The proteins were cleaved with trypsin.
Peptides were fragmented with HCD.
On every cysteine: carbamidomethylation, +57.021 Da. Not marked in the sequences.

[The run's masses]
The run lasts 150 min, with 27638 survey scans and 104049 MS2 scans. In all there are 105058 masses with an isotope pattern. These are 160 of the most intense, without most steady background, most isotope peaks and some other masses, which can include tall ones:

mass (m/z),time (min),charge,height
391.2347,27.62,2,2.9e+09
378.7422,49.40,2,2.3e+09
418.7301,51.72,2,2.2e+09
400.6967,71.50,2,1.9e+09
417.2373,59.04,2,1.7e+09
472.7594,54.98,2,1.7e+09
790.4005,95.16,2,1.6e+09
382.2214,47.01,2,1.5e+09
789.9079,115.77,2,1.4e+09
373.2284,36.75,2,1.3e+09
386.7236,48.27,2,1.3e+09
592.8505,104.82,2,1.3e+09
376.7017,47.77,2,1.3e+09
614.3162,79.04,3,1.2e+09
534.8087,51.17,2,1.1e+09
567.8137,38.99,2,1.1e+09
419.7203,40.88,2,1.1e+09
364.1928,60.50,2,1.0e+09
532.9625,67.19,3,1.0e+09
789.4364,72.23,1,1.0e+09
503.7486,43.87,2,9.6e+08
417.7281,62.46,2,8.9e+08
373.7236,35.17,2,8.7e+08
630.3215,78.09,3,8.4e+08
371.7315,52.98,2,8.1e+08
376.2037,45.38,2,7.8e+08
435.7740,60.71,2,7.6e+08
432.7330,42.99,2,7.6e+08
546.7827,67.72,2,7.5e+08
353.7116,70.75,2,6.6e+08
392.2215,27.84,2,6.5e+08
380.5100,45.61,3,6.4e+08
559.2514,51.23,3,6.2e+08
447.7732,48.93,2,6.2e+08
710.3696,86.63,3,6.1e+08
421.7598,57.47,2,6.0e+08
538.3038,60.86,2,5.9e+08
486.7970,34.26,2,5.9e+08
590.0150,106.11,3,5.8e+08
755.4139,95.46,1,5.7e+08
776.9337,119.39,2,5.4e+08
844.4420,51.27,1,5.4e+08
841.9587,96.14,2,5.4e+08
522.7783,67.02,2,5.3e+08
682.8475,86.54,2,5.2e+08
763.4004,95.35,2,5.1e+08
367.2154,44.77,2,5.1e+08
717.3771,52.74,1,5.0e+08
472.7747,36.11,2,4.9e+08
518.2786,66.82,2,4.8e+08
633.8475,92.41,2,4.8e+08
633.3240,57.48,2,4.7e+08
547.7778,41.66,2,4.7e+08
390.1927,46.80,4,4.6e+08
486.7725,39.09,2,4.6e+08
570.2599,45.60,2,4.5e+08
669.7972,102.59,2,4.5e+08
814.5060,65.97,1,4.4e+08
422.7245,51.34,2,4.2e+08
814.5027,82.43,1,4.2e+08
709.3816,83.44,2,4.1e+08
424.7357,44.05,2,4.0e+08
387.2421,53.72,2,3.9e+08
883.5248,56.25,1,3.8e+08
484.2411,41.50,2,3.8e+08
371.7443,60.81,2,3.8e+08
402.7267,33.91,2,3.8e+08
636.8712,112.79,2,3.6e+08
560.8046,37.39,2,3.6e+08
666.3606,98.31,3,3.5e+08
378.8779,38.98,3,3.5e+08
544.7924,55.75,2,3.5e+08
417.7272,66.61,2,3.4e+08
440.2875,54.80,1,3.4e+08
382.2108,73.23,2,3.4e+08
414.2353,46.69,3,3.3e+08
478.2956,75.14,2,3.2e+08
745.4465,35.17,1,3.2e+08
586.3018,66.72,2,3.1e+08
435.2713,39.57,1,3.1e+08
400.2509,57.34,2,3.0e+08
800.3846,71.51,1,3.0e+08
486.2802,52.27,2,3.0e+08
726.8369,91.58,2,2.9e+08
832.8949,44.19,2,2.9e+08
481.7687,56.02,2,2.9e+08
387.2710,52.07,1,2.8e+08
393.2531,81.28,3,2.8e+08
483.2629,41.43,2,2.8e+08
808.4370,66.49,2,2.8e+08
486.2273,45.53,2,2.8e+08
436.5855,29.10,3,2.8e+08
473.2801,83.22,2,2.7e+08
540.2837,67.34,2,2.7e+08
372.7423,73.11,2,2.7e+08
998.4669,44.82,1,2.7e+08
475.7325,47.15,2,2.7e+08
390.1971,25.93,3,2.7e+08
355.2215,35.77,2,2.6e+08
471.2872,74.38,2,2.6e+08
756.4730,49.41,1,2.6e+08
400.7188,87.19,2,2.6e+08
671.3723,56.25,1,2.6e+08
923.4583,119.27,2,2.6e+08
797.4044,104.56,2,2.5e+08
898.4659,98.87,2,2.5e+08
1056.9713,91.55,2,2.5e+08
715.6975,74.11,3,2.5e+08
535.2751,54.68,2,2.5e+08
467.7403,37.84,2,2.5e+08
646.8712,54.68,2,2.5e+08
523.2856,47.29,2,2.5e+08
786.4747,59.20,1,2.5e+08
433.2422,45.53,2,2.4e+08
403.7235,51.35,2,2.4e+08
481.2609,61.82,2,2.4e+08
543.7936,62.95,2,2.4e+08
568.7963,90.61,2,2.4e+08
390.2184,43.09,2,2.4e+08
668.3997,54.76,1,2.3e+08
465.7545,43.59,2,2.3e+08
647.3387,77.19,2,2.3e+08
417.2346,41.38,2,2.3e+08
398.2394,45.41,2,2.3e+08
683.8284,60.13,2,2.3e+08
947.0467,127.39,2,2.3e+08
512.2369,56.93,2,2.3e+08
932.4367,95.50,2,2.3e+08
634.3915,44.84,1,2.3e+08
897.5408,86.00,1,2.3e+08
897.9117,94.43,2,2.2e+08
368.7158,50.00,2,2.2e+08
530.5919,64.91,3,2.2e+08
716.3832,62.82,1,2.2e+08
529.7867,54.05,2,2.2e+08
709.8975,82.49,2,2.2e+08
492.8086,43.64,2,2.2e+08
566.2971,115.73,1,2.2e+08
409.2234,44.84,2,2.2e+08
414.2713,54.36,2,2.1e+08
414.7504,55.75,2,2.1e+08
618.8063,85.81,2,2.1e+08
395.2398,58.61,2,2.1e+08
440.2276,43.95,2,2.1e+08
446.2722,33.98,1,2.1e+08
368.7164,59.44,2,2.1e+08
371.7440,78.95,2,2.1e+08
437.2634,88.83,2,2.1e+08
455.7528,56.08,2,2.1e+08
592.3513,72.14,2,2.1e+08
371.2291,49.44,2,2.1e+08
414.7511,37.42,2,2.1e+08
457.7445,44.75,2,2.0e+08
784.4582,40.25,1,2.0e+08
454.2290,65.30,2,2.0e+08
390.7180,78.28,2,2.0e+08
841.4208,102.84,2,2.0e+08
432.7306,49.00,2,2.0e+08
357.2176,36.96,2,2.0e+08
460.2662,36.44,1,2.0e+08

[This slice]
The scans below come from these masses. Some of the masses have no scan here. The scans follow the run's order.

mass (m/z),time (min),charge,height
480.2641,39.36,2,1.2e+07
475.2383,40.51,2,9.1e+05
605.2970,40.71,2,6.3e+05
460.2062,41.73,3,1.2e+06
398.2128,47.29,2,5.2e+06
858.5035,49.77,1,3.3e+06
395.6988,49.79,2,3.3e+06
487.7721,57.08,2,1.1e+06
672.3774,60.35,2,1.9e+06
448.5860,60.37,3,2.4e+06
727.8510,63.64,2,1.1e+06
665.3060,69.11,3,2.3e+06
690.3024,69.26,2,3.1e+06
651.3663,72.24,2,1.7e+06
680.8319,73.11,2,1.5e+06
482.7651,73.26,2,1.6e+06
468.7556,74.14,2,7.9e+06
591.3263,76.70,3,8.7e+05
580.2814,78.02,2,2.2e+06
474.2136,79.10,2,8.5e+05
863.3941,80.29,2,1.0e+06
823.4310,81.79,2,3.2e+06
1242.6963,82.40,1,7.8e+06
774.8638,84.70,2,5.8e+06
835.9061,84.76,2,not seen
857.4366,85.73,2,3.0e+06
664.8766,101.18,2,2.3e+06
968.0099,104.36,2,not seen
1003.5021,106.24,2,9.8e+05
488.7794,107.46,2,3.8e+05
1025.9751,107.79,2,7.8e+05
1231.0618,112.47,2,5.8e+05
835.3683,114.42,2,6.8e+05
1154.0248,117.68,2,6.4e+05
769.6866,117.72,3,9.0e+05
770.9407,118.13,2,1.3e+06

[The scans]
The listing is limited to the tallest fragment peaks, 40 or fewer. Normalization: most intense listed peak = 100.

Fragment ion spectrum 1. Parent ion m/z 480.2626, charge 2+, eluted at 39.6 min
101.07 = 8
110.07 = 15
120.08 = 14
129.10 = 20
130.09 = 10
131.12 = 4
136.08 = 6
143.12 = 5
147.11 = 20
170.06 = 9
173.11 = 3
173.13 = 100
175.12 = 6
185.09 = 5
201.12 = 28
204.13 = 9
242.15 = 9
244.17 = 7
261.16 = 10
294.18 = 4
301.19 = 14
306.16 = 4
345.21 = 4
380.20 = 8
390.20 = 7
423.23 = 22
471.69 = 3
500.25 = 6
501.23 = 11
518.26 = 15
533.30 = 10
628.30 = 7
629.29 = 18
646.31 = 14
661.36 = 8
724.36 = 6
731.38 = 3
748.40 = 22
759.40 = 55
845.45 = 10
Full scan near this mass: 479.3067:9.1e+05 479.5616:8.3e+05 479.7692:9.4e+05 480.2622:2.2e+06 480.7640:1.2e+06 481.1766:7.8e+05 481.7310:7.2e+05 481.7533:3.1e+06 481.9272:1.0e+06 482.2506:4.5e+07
Plausible peptides: {"SILQQEGGK": "99%"}
Peak annotations: 101.07 [Q immonium] | 129.10 [y1-H2O] | 130.09 [y1-NH3] | 147.11 [y1] | 173.13 [a2] | 201.12 [b2] | 204.13 [y2] | 242.15 [internal LQ] | 261.16 [y3] | 380.20 [y7²⁺] | 390.20 [y4] | 500.25 [y5-H2O] | 501.23 [y5-NH3] | 518.26 [y5] | 628.30 [y6-H2O] | 629.29 [y6-NH3] | 646.31 [y6] | 759.40 [y7]

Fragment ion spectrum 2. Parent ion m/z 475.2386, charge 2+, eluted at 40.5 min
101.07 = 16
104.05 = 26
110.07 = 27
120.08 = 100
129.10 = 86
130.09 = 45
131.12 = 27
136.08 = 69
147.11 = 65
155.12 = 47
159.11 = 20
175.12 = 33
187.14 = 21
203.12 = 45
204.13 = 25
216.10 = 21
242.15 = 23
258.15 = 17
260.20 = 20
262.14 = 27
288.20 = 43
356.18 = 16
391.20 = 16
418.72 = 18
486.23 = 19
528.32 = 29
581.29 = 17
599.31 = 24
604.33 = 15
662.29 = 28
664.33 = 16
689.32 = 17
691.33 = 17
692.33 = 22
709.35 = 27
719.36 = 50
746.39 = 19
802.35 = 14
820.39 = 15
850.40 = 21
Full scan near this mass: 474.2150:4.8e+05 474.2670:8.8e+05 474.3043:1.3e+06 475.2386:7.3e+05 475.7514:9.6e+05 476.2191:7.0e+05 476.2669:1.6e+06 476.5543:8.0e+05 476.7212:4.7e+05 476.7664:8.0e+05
Plausible peptides: {"VMDTIQDK": "99%"}
Peak annotations: 101.07 [Q immonium] | 104.05 [M immonium] | 129.10 [y1-H2O] | 130.09 [y1-NH3] | 147.11 [y1] | 203.12 [a2] | 262.14 [y2] | 604.33 [y5] | 719.36 [y6] | 850.40 [y7]

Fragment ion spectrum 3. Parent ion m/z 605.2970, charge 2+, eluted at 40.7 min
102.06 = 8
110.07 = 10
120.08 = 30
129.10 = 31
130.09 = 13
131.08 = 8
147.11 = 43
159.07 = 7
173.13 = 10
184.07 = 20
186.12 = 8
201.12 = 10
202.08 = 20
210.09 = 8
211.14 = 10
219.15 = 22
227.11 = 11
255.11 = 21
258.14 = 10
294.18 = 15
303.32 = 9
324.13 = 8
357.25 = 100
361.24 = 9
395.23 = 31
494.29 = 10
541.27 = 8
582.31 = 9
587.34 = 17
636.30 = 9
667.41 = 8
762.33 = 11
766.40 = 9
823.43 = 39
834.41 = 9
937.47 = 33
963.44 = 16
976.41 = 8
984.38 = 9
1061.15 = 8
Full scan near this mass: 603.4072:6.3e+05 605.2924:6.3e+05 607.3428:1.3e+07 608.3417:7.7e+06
Plausible peptides: {"GGSANGSNAVTFK": "99%"}
Peak annotations: 120.08 [F immonium] | 129.10 [y1-H2O] | 130.09 [y1-NH3] | 131.08 [internal SA-CO] | 147.11 [y1] | 159.07 [internal SA] | 173.13 [internal VT-CO] | 184.07 [b3-H2O] | 201.12 [internal VT] | 202.08 [b3] | 255.11 [b4-H2O] | 294.18 [y2] | 395.23 [y3] | 494.29 [y4] | 766.40 [y7] | 823.43 [y8] | 937.47 [y9]

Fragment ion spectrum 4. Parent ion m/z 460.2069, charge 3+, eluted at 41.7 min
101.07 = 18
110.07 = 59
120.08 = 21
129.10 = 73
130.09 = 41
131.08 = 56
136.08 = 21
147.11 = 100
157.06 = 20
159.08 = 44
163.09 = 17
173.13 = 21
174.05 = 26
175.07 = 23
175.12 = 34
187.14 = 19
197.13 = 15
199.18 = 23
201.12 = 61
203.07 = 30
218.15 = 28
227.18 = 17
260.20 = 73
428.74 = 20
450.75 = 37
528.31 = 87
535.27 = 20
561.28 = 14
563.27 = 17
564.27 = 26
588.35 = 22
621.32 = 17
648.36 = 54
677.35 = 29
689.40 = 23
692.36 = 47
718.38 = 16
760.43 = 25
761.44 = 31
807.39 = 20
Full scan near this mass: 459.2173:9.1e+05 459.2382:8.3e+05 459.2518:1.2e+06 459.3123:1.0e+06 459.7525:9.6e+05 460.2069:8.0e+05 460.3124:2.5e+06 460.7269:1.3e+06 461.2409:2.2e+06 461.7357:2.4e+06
Plausible peptides: {"TEQHDNCLSFK": "60%"}
Peak annotations: 101.07 [Q immonium] | 110.07 [H immonium] | 120.08 [F immonium] | 129.10 [y1-H2O] | 130.09 [y1-NH3] | 147.11 [y1]

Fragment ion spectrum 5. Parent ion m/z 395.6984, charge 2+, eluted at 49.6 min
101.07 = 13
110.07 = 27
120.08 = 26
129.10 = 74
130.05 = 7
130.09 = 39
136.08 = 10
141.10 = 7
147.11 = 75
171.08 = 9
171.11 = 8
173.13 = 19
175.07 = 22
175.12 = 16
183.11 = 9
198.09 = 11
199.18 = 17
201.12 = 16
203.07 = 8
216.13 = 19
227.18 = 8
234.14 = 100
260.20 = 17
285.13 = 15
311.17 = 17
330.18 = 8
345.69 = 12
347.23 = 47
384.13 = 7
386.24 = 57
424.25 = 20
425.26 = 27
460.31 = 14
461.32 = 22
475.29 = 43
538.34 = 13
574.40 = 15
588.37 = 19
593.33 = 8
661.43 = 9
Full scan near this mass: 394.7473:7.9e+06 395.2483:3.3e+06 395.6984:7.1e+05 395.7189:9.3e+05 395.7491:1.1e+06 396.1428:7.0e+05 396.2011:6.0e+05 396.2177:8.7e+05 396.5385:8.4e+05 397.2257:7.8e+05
Plausible peptides: none found

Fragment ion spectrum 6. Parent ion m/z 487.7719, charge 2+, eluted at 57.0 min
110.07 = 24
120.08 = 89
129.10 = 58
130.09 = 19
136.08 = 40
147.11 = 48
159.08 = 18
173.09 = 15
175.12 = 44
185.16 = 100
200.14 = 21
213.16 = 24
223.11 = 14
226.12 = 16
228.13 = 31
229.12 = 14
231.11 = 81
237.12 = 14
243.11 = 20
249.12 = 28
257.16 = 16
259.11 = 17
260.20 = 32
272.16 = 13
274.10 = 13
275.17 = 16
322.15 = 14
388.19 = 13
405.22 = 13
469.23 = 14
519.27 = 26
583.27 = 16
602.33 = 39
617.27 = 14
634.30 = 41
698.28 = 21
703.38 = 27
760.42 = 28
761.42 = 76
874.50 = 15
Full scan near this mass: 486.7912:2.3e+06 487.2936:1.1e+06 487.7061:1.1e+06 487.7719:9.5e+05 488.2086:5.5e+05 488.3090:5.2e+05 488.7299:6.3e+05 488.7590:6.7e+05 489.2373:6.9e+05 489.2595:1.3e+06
Plausible peptides: {"TGLTPQMVK": "80%"}
Peak annotations: 129.10 [y1-H2O] | 130.09 [y1-NH3] | 147.11 [y1] | 159.08 [b2] | 272.16 [b3] | 602.33 [y5] | 703.38 [y6]

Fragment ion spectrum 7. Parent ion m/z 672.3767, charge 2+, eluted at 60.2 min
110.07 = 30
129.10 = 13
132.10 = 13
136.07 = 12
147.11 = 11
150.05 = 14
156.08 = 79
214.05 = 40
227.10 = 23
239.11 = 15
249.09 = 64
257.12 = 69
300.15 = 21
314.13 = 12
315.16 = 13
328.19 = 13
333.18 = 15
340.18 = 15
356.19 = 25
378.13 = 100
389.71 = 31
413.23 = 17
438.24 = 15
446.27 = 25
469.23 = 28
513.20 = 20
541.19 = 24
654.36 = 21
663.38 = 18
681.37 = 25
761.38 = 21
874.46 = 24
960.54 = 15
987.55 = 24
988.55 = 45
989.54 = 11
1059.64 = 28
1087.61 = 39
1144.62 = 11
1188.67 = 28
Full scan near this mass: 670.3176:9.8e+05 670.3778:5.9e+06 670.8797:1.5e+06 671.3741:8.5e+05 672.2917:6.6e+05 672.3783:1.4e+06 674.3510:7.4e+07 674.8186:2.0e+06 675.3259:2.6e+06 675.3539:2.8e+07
Plausible peptides: {"RPEGQLPPIVTH": "99%"}
Peak annotations: 110.07 [H immonium] | 156.08 [y1] | 239.11 [y2-H2O] | 257.12 [y2] | 356.19 [y3] | 389.71 [b7²⁺] | 438.24 [b8²⁺] | 663.38 [y6] | 681.37 [b6] | 988.55 [b9] | 1087.61 [b10] | 1188.67 [b11]

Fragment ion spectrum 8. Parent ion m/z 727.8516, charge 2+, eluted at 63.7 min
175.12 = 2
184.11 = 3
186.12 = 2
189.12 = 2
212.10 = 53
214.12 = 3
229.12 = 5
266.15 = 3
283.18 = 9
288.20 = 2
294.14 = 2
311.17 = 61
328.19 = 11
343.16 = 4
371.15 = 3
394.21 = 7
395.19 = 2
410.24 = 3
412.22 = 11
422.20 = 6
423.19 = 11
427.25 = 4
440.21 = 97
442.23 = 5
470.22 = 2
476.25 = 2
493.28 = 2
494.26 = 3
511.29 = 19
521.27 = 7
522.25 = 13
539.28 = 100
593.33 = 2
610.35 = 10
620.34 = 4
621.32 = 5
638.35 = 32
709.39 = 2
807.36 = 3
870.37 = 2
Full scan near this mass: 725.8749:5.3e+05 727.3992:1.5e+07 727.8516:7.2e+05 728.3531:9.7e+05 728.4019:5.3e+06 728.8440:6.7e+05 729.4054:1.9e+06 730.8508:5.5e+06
Plausible peptides: unidentified

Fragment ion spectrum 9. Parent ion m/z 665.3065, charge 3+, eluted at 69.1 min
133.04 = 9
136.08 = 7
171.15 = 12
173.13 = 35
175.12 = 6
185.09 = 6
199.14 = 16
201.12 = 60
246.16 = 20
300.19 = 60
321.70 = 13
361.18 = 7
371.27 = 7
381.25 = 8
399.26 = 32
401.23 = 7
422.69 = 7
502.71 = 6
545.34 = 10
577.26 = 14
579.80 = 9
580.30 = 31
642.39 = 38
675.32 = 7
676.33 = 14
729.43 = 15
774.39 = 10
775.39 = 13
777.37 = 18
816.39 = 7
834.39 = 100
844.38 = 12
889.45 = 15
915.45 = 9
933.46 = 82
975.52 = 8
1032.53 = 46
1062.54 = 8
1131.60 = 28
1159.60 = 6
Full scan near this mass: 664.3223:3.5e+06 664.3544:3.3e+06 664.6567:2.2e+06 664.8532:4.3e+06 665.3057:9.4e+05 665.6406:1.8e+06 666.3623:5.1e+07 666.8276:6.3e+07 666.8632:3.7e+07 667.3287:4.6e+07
Plausible peptides: {"PFRPCADCTCSPGLLSR": "99%"}
Peak annotations: 133.04 [C(cam) immonium] | 175.12 [y1] | 321.70 [y6²⁺] | 401.23 [b3] | 422.69 [b7²⁺] | 502.71 [b8²⁺] | 545.34 [y5] | 642.39 [y6] | 729.43 [y7] | 816.39 [a7] | 844.38 [b7] | 889.45 [y8]

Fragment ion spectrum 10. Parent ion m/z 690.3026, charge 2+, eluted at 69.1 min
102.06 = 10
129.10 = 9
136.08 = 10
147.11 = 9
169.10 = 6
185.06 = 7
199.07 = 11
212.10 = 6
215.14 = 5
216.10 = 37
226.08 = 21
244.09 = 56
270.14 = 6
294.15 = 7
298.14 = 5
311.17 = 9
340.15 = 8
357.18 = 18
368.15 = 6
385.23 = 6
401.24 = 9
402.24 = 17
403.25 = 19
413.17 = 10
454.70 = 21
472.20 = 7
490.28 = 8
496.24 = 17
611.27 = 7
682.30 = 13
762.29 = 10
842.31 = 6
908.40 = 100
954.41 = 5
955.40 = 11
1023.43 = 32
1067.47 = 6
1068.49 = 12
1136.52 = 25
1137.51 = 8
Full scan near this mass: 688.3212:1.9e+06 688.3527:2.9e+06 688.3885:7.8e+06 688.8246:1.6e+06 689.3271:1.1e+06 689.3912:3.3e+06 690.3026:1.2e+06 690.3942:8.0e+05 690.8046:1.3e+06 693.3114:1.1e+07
Plausible peptides: {"NELDPEADSFDK": "99%"}
Peak annotations: 102.06 [E immonium] | 129.10 [y1-H2O] | 147.11 [y1] | 216.10 [a2] | 226.08 [b2-H2O] | 244.09 [b2] | 298.14 [internal PEA] | 340.15 [b3-NH3] | 357.18 [b3] | 413.17 [internal DPEA] | 454.70 [y8²⁺] | 472.20 [b4] | 496.24 [y4] | 611.27 [y5] | 682.30 [y6] | 908.40 [y8] | 1023.43 [y9] | 1136.52 [y10]

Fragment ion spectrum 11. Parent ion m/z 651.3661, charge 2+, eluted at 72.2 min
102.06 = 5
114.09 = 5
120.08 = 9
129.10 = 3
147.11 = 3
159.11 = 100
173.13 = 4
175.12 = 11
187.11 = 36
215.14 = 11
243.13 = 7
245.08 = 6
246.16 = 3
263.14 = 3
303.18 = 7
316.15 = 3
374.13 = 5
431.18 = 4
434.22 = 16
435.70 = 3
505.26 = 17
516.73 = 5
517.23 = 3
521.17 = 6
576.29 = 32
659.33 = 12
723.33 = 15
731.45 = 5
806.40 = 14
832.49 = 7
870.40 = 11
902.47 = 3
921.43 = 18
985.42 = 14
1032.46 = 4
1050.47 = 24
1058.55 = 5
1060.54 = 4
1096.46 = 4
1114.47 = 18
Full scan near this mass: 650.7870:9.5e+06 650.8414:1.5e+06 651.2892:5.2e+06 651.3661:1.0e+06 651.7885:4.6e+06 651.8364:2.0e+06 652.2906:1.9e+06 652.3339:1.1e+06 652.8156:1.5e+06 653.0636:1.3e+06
Plausible peptides: {"LGGGNATSGVISLR": "60%"}
Peak annotations: 175.12 [y1] | 731.45 [y7] | 832.49 [y8]

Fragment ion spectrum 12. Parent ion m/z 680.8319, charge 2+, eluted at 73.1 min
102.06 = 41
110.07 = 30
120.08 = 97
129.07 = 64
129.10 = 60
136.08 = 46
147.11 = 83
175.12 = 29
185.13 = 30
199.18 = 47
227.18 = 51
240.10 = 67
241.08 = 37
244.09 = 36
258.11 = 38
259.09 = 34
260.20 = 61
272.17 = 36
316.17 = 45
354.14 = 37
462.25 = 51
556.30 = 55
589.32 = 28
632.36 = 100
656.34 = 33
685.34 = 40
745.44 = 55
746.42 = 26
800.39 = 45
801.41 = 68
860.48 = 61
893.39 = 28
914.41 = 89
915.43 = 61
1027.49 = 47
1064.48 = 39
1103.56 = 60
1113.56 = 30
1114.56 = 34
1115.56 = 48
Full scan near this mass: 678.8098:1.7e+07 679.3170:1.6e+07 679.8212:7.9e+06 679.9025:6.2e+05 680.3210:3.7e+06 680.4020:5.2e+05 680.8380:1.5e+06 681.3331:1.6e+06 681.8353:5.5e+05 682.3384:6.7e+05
Plausible peptides: {"EQNEDLGLSDIK": "99%"}
Peak annotations: 102.06 [a1] | 129.10 [y1-H2O] | 147.11 [y1] | 240.10 [b2-H2O] | 241.08 [b2-NH3] | 258.11 [b2] | 260.20 [y2] | 354.14 [b3-H2O] | 462.25 [y4] | 632.36 [y6] | 745.44 [y7] | 860.48 [y8] | 1103.56 [y10]

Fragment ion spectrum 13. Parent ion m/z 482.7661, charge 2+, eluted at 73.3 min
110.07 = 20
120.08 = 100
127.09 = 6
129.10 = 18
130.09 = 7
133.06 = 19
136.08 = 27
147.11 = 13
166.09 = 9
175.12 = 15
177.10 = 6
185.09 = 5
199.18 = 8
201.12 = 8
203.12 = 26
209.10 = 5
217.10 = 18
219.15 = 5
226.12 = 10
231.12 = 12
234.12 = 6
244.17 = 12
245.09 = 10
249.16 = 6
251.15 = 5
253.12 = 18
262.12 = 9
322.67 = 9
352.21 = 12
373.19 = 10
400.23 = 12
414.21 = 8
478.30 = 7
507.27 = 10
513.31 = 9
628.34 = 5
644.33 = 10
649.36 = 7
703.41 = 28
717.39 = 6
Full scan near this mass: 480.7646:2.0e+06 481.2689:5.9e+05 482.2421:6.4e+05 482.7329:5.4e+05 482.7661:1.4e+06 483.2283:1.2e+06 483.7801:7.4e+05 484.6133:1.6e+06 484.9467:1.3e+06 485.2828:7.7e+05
Plausible peptides: {"FNPQFLAK": "30%"}
Peak annotations: 120.08 [F immonium] | 129.10 [y1-H2O] | 130.09 [y1-NH3] | 147.11 [y1] | 201.12 [y2-NH3] | 234.12 [a2] | 245.09 [b2-NH3] | 262.12 [b2] | 352.21 [y6²⁺] | 373.19 [internal PQF] | 478.30 [y4] | 703.41 [y6]

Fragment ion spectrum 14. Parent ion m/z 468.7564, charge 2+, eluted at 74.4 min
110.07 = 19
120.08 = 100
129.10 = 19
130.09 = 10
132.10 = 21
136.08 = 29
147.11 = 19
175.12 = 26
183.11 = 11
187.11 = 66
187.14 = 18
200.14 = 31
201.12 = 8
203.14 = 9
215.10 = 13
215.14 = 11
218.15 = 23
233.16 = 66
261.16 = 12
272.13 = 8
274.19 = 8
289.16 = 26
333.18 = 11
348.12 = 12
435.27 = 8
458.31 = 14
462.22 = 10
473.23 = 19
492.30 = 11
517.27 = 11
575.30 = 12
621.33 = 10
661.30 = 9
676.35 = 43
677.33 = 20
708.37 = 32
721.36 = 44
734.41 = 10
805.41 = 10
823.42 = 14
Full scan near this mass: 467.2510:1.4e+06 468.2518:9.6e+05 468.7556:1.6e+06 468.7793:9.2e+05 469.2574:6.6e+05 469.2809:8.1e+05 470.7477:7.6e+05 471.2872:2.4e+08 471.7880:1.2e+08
Plausible peptides: {"LFTLEDAK": "99%"}
Peak annotations: 120.08 [F immonium] | 129.10 [y1-H2O] | 130.09 [y1-NH3] | 147.11 [y1] | 200.14 [y2-H2O] | 201.12 [y2-NH3] | 218.15 [y2] | 233.16 [a2] | 261.16 [b2] | 333.18 [y3] | 462.22 [y4] | 575.30 [y5] | 676.35 [y6] | 805.41 [y7-H2O] | 823.42 [y7]

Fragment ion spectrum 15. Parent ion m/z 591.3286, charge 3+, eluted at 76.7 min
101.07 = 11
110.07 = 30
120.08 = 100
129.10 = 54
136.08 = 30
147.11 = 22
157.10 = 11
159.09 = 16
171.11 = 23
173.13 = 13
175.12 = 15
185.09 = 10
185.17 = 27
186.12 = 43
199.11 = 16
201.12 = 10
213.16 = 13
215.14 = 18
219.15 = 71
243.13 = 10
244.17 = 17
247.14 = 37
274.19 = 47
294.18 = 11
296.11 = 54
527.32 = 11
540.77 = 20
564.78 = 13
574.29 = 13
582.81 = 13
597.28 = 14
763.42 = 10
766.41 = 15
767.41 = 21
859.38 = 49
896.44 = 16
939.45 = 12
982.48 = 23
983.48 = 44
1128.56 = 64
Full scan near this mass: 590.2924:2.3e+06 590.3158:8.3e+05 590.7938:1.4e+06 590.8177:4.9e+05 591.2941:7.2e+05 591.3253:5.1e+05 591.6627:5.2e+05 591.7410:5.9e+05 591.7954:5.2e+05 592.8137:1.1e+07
Plausible peptides: {"FVLVGKPTLNENADVR": "90%"}
Peak annotations: 120.08 [F immonium] | 175.12 [y1] | 219.15 [a2] | 247.14 [b2] | 274.19 [y2] | 564.78 [y10²⁺] | 574.29 [y5] | 763.42 [y14²⁺] | 1128.56 [y10]

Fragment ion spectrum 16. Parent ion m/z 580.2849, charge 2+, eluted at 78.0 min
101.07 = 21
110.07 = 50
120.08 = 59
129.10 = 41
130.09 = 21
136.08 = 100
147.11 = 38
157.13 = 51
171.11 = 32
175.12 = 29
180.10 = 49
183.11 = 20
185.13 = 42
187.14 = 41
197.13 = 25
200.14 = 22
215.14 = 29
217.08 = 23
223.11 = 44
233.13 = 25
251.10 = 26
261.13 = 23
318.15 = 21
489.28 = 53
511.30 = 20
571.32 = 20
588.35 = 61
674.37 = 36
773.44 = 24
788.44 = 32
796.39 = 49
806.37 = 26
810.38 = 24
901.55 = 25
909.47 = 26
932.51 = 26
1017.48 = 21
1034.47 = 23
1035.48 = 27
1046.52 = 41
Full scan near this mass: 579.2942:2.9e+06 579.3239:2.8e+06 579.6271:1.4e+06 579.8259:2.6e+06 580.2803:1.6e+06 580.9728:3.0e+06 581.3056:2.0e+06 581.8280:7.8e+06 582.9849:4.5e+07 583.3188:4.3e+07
Plausible peptides: {"SYIYDLETR": "55%"}
Peak annotations: 136.08 [Y immonium] | 175.12 [y1] | 223.11 [a2] | 251.10 [b2] | 796.39 [y6] | 909.47 [y7]

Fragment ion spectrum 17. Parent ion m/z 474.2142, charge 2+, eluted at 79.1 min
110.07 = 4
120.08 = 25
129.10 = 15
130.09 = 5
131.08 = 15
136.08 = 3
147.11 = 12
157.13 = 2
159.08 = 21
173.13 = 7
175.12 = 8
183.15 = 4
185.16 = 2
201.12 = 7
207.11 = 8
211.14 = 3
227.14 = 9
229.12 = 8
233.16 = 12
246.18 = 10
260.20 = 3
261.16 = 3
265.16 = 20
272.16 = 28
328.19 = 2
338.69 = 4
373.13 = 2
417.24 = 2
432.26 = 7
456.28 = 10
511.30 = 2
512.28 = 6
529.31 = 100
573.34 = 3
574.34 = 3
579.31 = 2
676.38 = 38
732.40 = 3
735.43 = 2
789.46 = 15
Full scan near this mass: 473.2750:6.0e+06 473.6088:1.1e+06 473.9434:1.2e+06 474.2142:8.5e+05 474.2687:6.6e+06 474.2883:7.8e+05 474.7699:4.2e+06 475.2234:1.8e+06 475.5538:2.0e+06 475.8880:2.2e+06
Plausible peptides: unknown

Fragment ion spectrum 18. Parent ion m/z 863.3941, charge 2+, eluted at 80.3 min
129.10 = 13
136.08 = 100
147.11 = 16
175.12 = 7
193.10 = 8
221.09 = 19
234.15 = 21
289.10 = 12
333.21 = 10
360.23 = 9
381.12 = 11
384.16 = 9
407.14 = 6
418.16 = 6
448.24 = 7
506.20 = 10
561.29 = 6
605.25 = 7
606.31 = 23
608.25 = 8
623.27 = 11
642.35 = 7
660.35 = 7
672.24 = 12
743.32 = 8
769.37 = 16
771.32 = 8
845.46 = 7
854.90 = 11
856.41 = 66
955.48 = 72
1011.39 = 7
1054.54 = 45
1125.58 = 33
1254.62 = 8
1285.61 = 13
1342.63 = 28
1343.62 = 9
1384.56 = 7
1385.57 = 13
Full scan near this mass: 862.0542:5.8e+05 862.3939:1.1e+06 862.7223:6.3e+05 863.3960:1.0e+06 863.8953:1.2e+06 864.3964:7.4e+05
Plausible peptides: {"YGYGCAVVSYSADVSK": "99%"}
Peak annotations: 129.10 [y1-H2O] | 136.08 [Y immonium] | 147.11 [y1] | 193.10 [a2] | 221.09 [b2] | 234.15 [y2] | 289.10 [internal GCA] | 333.21 [y3] | 381.12 [internal YGC] | 384.16 [b3] | 448.24 [y4] | 606.31 [y6] | 672.24 [b6] | 743.32 [a7] | 769.37 [y7] | 771.32 [b7] | 856.41 [y8] | 955.48 [y9] | 1054.54 [y10] | 1125.58 [y11] | 1285.61 [y12] | 1342.63 [y13]

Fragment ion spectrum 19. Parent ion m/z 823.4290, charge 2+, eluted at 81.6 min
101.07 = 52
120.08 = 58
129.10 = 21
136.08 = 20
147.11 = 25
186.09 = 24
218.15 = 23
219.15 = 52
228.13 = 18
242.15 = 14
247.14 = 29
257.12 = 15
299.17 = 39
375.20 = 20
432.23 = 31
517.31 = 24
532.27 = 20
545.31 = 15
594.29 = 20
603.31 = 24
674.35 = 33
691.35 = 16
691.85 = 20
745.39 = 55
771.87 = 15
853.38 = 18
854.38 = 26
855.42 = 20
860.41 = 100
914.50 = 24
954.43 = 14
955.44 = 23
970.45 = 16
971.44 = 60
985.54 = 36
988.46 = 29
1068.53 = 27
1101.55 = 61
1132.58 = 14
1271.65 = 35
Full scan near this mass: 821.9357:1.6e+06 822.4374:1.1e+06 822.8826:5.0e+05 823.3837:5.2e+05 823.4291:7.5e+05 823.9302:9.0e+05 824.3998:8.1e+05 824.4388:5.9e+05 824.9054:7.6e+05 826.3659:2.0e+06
Plausible peptides: {"RSTTELGENLQELR": "60%"}
Peak annotations: 101.07 [Q immonium] | 545.31 [y4] | 745.39 [b7] | 970.45 [b9-H2O] | 971.44 [b9-NH3] | 988.46 [b9] | 1101.55 [b10]

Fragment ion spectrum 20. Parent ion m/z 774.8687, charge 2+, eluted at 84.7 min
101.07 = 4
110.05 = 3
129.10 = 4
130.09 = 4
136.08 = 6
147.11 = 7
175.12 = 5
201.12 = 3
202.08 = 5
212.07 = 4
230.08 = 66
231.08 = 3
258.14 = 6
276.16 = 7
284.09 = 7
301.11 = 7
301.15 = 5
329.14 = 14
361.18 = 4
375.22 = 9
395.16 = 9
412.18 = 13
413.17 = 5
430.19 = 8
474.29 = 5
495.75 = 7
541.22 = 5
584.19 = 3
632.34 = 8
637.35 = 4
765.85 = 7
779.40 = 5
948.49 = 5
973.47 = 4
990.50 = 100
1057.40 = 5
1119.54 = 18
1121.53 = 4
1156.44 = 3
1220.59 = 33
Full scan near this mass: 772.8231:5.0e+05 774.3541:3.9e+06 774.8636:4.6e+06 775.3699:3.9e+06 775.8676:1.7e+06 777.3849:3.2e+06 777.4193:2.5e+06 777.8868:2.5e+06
Plausible peptides: {"DNVTEPNFGTLGER": "99%"}
Peak annotations: 175.12 [y1] | 201.12 [internal VT] | 202.08 [a2] | 212.07 [b2-H2O] | 230.08 [b2] | 301.15 [a3] | 329.14 [b3] | 361.18 [y3] | 412.18 [b4-H2O] | 413.17 [b4-NH3] | 430.19 [b4] | 495.75 [y9²⁺] | 541.22 [b5-H2O] | 632.34 [y6] | 779.40 [y7] | 973.47 [y9-NH3] | 990.50 [y9] | 1119.54 [y10] | 1220.59 [y11]

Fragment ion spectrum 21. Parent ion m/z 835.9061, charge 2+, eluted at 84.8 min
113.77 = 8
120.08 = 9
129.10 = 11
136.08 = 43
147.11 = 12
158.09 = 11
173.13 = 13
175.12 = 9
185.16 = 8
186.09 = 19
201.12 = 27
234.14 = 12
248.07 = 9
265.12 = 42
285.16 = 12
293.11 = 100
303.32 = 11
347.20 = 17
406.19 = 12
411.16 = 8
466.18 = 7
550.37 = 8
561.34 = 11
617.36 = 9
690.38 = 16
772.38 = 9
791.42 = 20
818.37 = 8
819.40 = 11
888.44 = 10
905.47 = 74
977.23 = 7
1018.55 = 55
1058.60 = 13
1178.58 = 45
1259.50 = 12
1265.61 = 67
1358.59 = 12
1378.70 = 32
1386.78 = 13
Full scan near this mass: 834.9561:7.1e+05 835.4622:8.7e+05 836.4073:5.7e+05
Plausible peptides: {"YELSCINTETIATR": "99%"}
Peak annotations: 136.08 [Y immonium] | 158.09 [y1-NH3] | 173.13 [internal LS-CO] | 175.12 [y1] | 201.12 [internal LS] | 248.07 [internal SC] | 265.12 [a2] | 293.11 [b2] | 347.20 [y3] | 406.19 [b3] | 561.34 [y5] | 690.38 [y6] | 791.42 [y7] | 888.44 [y8-NH3] | 905.47 [y8] | 1018.55 [y9] | 1178.58 [y10] | 1265.61 [y11] | 1378.70 [y12]

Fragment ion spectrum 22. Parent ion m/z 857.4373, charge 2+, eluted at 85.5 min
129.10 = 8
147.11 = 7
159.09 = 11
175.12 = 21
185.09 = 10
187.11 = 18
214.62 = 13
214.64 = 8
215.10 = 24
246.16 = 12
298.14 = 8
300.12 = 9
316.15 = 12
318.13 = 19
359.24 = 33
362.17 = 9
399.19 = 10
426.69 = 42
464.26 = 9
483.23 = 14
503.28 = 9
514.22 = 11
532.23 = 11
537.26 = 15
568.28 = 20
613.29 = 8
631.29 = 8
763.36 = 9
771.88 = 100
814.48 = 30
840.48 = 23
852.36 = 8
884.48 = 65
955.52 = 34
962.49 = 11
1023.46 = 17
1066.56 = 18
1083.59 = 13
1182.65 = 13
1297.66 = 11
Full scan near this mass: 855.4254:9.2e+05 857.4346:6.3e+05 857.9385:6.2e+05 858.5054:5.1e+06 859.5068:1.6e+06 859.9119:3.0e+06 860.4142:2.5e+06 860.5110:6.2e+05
Plausible peptides: {"DVTTDVQAPNGLNIEK": "99%"}
Peak annotations: 129.10 [y1-H2O] | 147.11 [y1] | 187.11 [a2] | 215.10 [b2] | 298.14 [b3-H2O] | 300.12 [internal TTD-H2O] | 316.15 [b3] | 318.13 [internal TTD] | 399.19 [b4-H2O] | 503.28 [y4] | 514.22 [b5-H2O] | 532.23 [b5] | 613.29 [b6-H2O] | 631.29 [b6] | 884.48 [y8] | 955.52 [y9] | 1066.56 [y10-NH3] | 1083.59 [y10] | 1182.65 [y11] | 1297.66 [y12]

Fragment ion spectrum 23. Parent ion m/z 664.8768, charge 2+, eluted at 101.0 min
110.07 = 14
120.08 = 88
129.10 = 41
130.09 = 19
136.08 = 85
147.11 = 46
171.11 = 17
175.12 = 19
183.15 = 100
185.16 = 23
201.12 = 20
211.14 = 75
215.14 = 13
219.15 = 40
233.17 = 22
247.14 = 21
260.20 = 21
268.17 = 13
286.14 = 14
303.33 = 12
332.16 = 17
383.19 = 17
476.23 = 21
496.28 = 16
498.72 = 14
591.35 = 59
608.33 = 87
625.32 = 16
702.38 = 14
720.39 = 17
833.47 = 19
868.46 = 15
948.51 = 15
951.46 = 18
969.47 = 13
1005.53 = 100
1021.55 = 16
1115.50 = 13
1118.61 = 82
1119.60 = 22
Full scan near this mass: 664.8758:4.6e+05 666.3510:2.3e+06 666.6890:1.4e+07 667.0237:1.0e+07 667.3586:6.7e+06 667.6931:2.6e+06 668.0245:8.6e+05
Plausible peptides: {"LPLGDIEPAYLK": "99%"}
Peak annotations: 129.10 [y1-H2O] | 130.09 [y1-NH3] | 136.08 [Y immonium] | 147.11 [y1] | 171.11 [internal LG] | 183.15 [a2] | 211.14 [b2] | 260.20 [y2] | 268.17 [internal PLG] | 286.14 [internal LGD] | 332.16 [internal PAY] | 383.19 [internal PLGD] | 496.28 [b5] | 591.35 [y5] | 608.33 [y11²⁺] | 625.32 [internal PLGDIE] | 702.38 [y6-H2O] | 720.39 [y6] | 833.47 [y7] | 948.51 [y8] | 1005.53 [y9] | 1118.61 [y10]

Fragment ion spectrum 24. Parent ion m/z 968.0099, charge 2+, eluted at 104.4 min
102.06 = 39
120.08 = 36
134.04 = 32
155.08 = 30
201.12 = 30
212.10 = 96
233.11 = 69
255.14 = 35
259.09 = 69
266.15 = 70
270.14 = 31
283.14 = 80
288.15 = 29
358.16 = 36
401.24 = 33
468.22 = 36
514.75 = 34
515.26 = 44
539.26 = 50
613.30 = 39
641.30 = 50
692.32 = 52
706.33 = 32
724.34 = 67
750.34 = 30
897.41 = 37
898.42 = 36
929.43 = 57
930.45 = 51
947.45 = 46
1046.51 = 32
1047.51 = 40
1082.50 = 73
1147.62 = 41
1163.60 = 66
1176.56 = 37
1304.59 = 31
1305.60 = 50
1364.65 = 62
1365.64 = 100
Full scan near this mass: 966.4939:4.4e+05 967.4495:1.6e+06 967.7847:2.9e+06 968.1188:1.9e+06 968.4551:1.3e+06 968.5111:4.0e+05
Plausible peptides: {"SSLLVASNPAFASDVELSK": "60%"}
Peak annotations: 102.06 [E immonium] | 120.08 [F immonium] | 270.14 [b3-H2O] | 288.15 [b3] | 401.24 [b4] | 1163.60 [y11] | 1364.65 [y13] | 1365.64 [y13 isotope]

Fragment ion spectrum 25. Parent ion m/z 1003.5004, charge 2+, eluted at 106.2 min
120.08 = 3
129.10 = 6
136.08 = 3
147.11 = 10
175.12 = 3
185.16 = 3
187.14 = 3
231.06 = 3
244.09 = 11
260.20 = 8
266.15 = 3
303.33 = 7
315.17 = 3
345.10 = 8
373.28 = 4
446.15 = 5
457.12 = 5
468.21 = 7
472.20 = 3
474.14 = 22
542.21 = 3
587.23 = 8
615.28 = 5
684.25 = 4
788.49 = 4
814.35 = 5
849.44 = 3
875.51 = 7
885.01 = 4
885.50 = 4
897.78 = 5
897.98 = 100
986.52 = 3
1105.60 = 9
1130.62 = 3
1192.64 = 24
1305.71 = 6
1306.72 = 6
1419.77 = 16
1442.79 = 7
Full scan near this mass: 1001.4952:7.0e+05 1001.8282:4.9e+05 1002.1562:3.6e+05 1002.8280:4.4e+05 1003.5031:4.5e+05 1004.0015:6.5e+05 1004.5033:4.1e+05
Plausible peptides: {"DDNEINLSTESTSNLLIK": "99%"}
Peak annotations: 129.10 [y1-H2O] | 147.11 [y1] | 231.06 [b2] | 244.09 [internal NE] | 260.20 [y2] | 315.17 [internal NLS] | 345.10 [b3] | 373.28 [y3] | 446.15 [a4] | 457.12 [b4-NH3] | 472.20 [internal DNEI] | 474.14 [b4] | 587.23 [b5] | 684.25 [b6-NH3] | 788.49 [y7] | 814.35 [b7] | 875.51 [y8] | 1105.60 [y10] | 1192.64 [y11] | 1305.71 [y12] | 1306.72 [y12 isotope] | 1419.77 [y13]

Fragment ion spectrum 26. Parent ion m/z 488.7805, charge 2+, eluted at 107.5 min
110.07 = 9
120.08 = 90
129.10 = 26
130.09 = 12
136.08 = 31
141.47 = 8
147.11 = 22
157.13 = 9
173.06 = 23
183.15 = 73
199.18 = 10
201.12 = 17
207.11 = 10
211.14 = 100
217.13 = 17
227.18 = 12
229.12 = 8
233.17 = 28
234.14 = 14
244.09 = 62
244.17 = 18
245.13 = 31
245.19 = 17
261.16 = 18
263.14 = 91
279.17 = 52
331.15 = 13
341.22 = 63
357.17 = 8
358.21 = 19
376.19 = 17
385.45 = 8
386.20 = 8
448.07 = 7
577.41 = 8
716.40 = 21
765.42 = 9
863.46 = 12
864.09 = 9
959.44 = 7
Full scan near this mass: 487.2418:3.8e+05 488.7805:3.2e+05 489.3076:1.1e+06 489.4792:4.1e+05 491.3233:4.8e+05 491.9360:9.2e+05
Plausible peptides: {"LFDLFPPK": "95%"}
Peak annotations: 120.08 [F immonium] | 129.10 [y1-H2O] | 130.09 [y1-NH3] | 147.11 [y1] | 233.17 [a2] | 244.17 [y2] | 261.16 [b2] | 341.22 [y3] | 358.21 [internal LFP] | 376.19 [b3] | 716.40 [y6] | 863.46 [y7]

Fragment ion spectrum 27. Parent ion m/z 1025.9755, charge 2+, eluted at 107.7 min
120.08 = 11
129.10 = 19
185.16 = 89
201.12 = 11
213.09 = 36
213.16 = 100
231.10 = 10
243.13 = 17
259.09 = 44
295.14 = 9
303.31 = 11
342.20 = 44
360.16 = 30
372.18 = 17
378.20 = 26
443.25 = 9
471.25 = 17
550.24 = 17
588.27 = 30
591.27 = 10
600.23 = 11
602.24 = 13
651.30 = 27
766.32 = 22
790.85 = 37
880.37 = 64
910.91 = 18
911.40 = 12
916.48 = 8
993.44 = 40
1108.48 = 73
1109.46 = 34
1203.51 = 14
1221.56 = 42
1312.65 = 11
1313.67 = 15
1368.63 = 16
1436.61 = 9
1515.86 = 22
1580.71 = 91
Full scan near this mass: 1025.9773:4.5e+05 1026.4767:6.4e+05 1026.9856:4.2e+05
Plausible peptides: {"VLEEPDFLDINDTGDSGSK": "99%"}
Peak annotations: 120.08 [F immonium] | 129.10 [y1-H2O] | 185.16 [a2] | 213.09 [internal PD] | 213.16 [b2] | 231.10 [internal EE-CO] | 243.13 [internal LE] | 259.09 [internal EE] | 342.20 [b3] | 360.16 [internal PDF] | 372.18 [internal LEE] | 378.20 [y4] | 443.25 [a4] | 471.25 [b4] | 550.24 [y6] | 588.27 [internal PDFLD] | 651.30 [y7] | 766.32 [y8] | 790.85 [y15²⁺] | 880.37 [y9] | 911.40 [y17-NH3²⁺] | 993.44 [y10] | 1108.48 [y11] | 1221.56 [y12] | 1368.63 [y13] | 1580.71 [y15]

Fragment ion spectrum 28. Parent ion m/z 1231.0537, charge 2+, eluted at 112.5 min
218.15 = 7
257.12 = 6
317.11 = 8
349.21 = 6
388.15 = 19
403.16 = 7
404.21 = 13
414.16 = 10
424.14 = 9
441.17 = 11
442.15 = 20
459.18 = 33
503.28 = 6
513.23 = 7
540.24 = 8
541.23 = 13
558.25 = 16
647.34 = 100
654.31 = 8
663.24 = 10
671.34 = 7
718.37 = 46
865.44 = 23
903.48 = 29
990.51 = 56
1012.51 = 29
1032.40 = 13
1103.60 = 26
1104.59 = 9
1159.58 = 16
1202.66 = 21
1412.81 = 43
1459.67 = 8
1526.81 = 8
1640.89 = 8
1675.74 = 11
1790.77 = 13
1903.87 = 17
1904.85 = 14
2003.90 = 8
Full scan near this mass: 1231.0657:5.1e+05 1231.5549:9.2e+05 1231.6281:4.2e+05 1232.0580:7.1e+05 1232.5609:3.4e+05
Plausible peptides: {"SDNAAVLDSENDAFFFAPNSTTK": "99%"}
Peak annotations: 257.12 [internal NAA] | 317.11 [b3] | 349.21 [y3] | 388.15 [b4] | 441.17 [b5-H2O] | 442.15 [b5-NH3] | 459.18 [b5] | 540.24 [b6-H2O] | 541.23 [b6-NH3] | 558.25 [b6] | 647.34 [y6] | 654.31 [b7-NH3] | 671.34 [b7] | 718.37 [y7] | 865.44 [y8] | 1012.51 [y9] | 1159.58 [y10] | 1459.67 [y13] | 1675.74 [y15] | 1790.77 [y16] | 1903.87 [y17]

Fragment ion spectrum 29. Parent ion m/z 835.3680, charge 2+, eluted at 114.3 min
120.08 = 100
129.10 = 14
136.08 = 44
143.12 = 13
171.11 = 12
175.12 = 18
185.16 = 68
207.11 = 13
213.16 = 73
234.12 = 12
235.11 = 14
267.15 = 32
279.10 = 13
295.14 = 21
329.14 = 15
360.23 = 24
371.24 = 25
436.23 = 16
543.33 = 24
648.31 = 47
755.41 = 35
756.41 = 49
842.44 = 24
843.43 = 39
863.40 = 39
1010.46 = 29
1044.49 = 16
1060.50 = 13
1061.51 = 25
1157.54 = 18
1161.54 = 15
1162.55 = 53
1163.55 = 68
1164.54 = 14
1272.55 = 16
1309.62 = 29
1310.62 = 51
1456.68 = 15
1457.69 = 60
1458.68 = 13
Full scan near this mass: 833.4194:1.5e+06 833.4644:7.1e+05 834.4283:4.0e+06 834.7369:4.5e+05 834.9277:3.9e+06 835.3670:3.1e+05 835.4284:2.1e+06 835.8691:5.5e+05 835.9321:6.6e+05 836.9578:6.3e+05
Plausible peptides: {"FSYDFFSQPDFNR": "99%"}
Peak annotations: 120.08 [F immonium] | 136.08 [Y immonium] | 175.12 [y1] | 207.11 [a2] | 235.11 [b2] | 436.23 [y3] | 648.31 [y5] | 863.40 [y7] | 1010.46 [y8] | 1157.54 [y9] | 1272.55 [y10]

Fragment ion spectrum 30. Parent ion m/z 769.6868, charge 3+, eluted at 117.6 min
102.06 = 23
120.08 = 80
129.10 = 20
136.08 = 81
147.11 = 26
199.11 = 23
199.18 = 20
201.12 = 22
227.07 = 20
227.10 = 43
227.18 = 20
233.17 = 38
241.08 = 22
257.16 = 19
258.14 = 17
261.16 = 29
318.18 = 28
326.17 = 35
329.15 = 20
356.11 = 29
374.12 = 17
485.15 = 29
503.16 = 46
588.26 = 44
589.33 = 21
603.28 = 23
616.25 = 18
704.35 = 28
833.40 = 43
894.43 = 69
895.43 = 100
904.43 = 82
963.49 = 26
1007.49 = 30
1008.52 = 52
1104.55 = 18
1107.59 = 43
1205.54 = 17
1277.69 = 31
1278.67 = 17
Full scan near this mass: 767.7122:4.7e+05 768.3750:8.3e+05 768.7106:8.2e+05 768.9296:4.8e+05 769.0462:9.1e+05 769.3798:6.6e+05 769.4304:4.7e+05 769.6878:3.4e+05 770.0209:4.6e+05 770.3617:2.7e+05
Plausible peptides: {"EDEEIPEVFDSLAEDNTVQK": "90%"}
Peak annotations: 102.06 [a1] | 120.08 [F immonium] | 129.10 [y1-H2O] | 147.11 [y1] | 199.11 [internal PE-CO] | 201.12 [internal SL] | 227.07 [b2-H2O] | 227.10 [internal PE] | 257.16 [y2-H2O] | 258.14 [y2-NH3] | 326.17 [internal PEV] | 356.11 [b3-H2O] | 374.12 [b3] | 485.15 [b4-H2O] | 503.16 [b4] | 589.33 [y5] | 616.25 [b5] | 704.35 [y6] | 833.40 [y7] | 894.43 [y16-NH3²⁺] | 904.43 [y8] | 1104.55 [y10]

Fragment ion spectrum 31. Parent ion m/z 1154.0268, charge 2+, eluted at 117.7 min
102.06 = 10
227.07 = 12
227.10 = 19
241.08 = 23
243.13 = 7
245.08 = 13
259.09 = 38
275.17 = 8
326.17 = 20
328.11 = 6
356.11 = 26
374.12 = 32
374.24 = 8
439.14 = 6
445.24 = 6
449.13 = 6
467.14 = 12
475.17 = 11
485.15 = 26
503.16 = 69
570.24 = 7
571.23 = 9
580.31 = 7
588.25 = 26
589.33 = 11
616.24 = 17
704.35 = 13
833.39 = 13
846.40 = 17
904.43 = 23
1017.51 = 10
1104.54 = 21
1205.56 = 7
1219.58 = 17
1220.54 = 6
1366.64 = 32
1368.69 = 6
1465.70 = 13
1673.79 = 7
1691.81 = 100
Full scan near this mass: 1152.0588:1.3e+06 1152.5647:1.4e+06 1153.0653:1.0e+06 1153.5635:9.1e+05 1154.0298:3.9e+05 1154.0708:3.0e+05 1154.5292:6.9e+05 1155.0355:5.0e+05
The same neutral mass as scan 30, at another charge and at about the same time. Recurring here: that scan's b3, b4, b5, y5, y6, y7, y8 and y10.
Plausible peptides: {"EDEEIPEVFDSLAEDNTVQK": "99%"}
Peak annotations: 102.06 [a1] | 227.07 [b2-H2O] | 227.10 [internal PE] | 241.08 [internal EE-H2O] | 243.13 [internal EI] | 245.08 [b2] | 259.09 [internal EE] | 275.17 [y2] | 326.17 [internal PEV] | 356.11 [b3-H2O] | 374.12 [b3] | 374.24 [y3] | 485.15 [b4-H2O] | 503.16 [b4] | 589.33 [y5] | 616.24 [b5] | 704.35 [y6] | 833.39 [y7] | 846.40 [y15²⁺] | 904.43 [y8] | 1017.51 [y9] | 1104.54 [y10] | 1219.58 [y11] | 1366.64 [y12] | 1465.70 [y13] | 1673.79 [y15-H2O] | 1691.81 [y15]

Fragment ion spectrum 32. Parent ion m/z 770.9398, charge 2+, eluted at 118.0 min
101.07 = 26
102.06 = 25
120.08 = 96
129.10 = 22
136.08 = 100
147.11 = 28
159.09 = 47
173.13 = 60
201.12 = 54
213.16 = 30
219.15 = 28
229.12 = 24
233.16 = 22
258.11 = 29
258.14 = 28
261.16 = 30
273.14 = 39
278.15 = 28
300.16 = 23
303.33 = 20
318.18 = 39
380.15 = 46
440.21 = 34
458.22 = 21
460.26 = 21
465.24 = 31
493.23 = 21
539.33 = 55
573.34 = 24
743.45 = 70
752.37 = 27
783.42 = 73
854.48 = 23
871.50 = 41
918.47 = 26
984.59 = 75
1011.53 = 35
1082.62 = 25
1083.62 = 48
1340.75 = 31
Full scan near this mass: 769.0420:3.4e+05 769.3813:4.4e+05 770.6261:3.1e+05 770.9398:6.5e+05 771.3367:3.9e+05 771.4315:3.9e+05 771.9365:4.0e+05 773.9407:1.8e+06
Plausible peptides: {"SIGAEVLQGLLQGGAK": "99%"}
Peak annotations: 101.07 [Q immonium] | 102.06 [E immonium] | 129.10 [y1-H2O] | 147.11 [y1] | 173.13 [a2] | 201.12 [b2] | 258.11 [internal GAE] | 258.14 [b3] | 300.16 [internal AEV] | 440.21 [b5-H2O] | 458.22 [b5] | 460.26 [y5] | 573.34 [y6] | 743.45 [y8] | 854.48 [y9-NH3] | 871.50 [y9] | 984.59 [y10] | 1340.75 [y14]

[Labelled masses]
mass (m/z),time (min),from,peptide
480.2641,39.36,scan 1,SILQQEGGK
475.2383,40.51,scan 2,VMDTIQDK
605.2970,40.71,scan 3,GGSANGSNAVTFK
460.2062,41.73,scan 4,TEQHDNCLSFK (uncertain)
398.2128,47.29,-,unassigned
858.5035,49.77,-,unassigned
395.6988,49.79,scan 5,unassigned
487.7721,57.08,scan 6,TGLTPQMVK (uncertain)
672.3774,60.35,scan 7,RPEGQLPPIVTH
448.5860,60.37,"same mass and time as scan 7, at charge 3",RPEGQLPPIVTH
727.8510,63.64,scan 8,unassigned
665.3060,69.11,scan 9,PFRPCADCTCSPGLLSR
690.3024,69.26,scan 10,NELDPEADSFDK
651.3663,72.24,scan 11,LGGGNATSGVISLR (uncertain)
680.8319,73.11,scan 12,EQNEDLGLSDIK
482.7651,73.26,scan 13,FNPQFLAK (only a guess)
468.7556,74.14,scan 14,LFTLEDAK
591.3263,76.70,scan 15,FVLVGKPTLNENADVR
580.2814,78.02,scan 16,SYIYDLETR (uncertain)
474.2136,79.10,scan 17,unassigned
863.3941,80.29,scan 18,YGYGCAVVSYSADVSK
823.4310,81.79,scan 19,RSTTELGENLQELR (uncertain)
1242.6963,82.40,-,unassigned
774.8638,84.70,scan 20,DNVTEPNFGTLGER
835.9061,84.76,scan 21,YELSCINTETIATR
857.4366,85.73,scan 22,DVTTDVQAPNGLNIEK
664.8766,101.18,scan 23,LPLGDIEPAYLK
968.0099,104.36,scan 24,SSLLVASNPAFASDVELSK (uncertain)
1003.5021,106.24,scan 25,DDNEINLSTESTSNLLIK
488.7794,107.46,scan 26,LFDLFPPK
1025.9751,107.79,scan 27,VLEEPDFLDINDTGDSGSK
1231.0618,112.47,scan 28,SDNAAVLDSENDAFFFAPNSTTK
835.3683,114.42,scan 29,FSYDFFSQPDFNR
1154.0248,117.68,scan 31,EDEEIPEVFDSLAEDNTVQK
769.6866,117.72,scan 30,EDEEIPEVFDSLAEDNTVQK
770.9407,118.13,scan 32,SIGAEVLQGLLQGGAK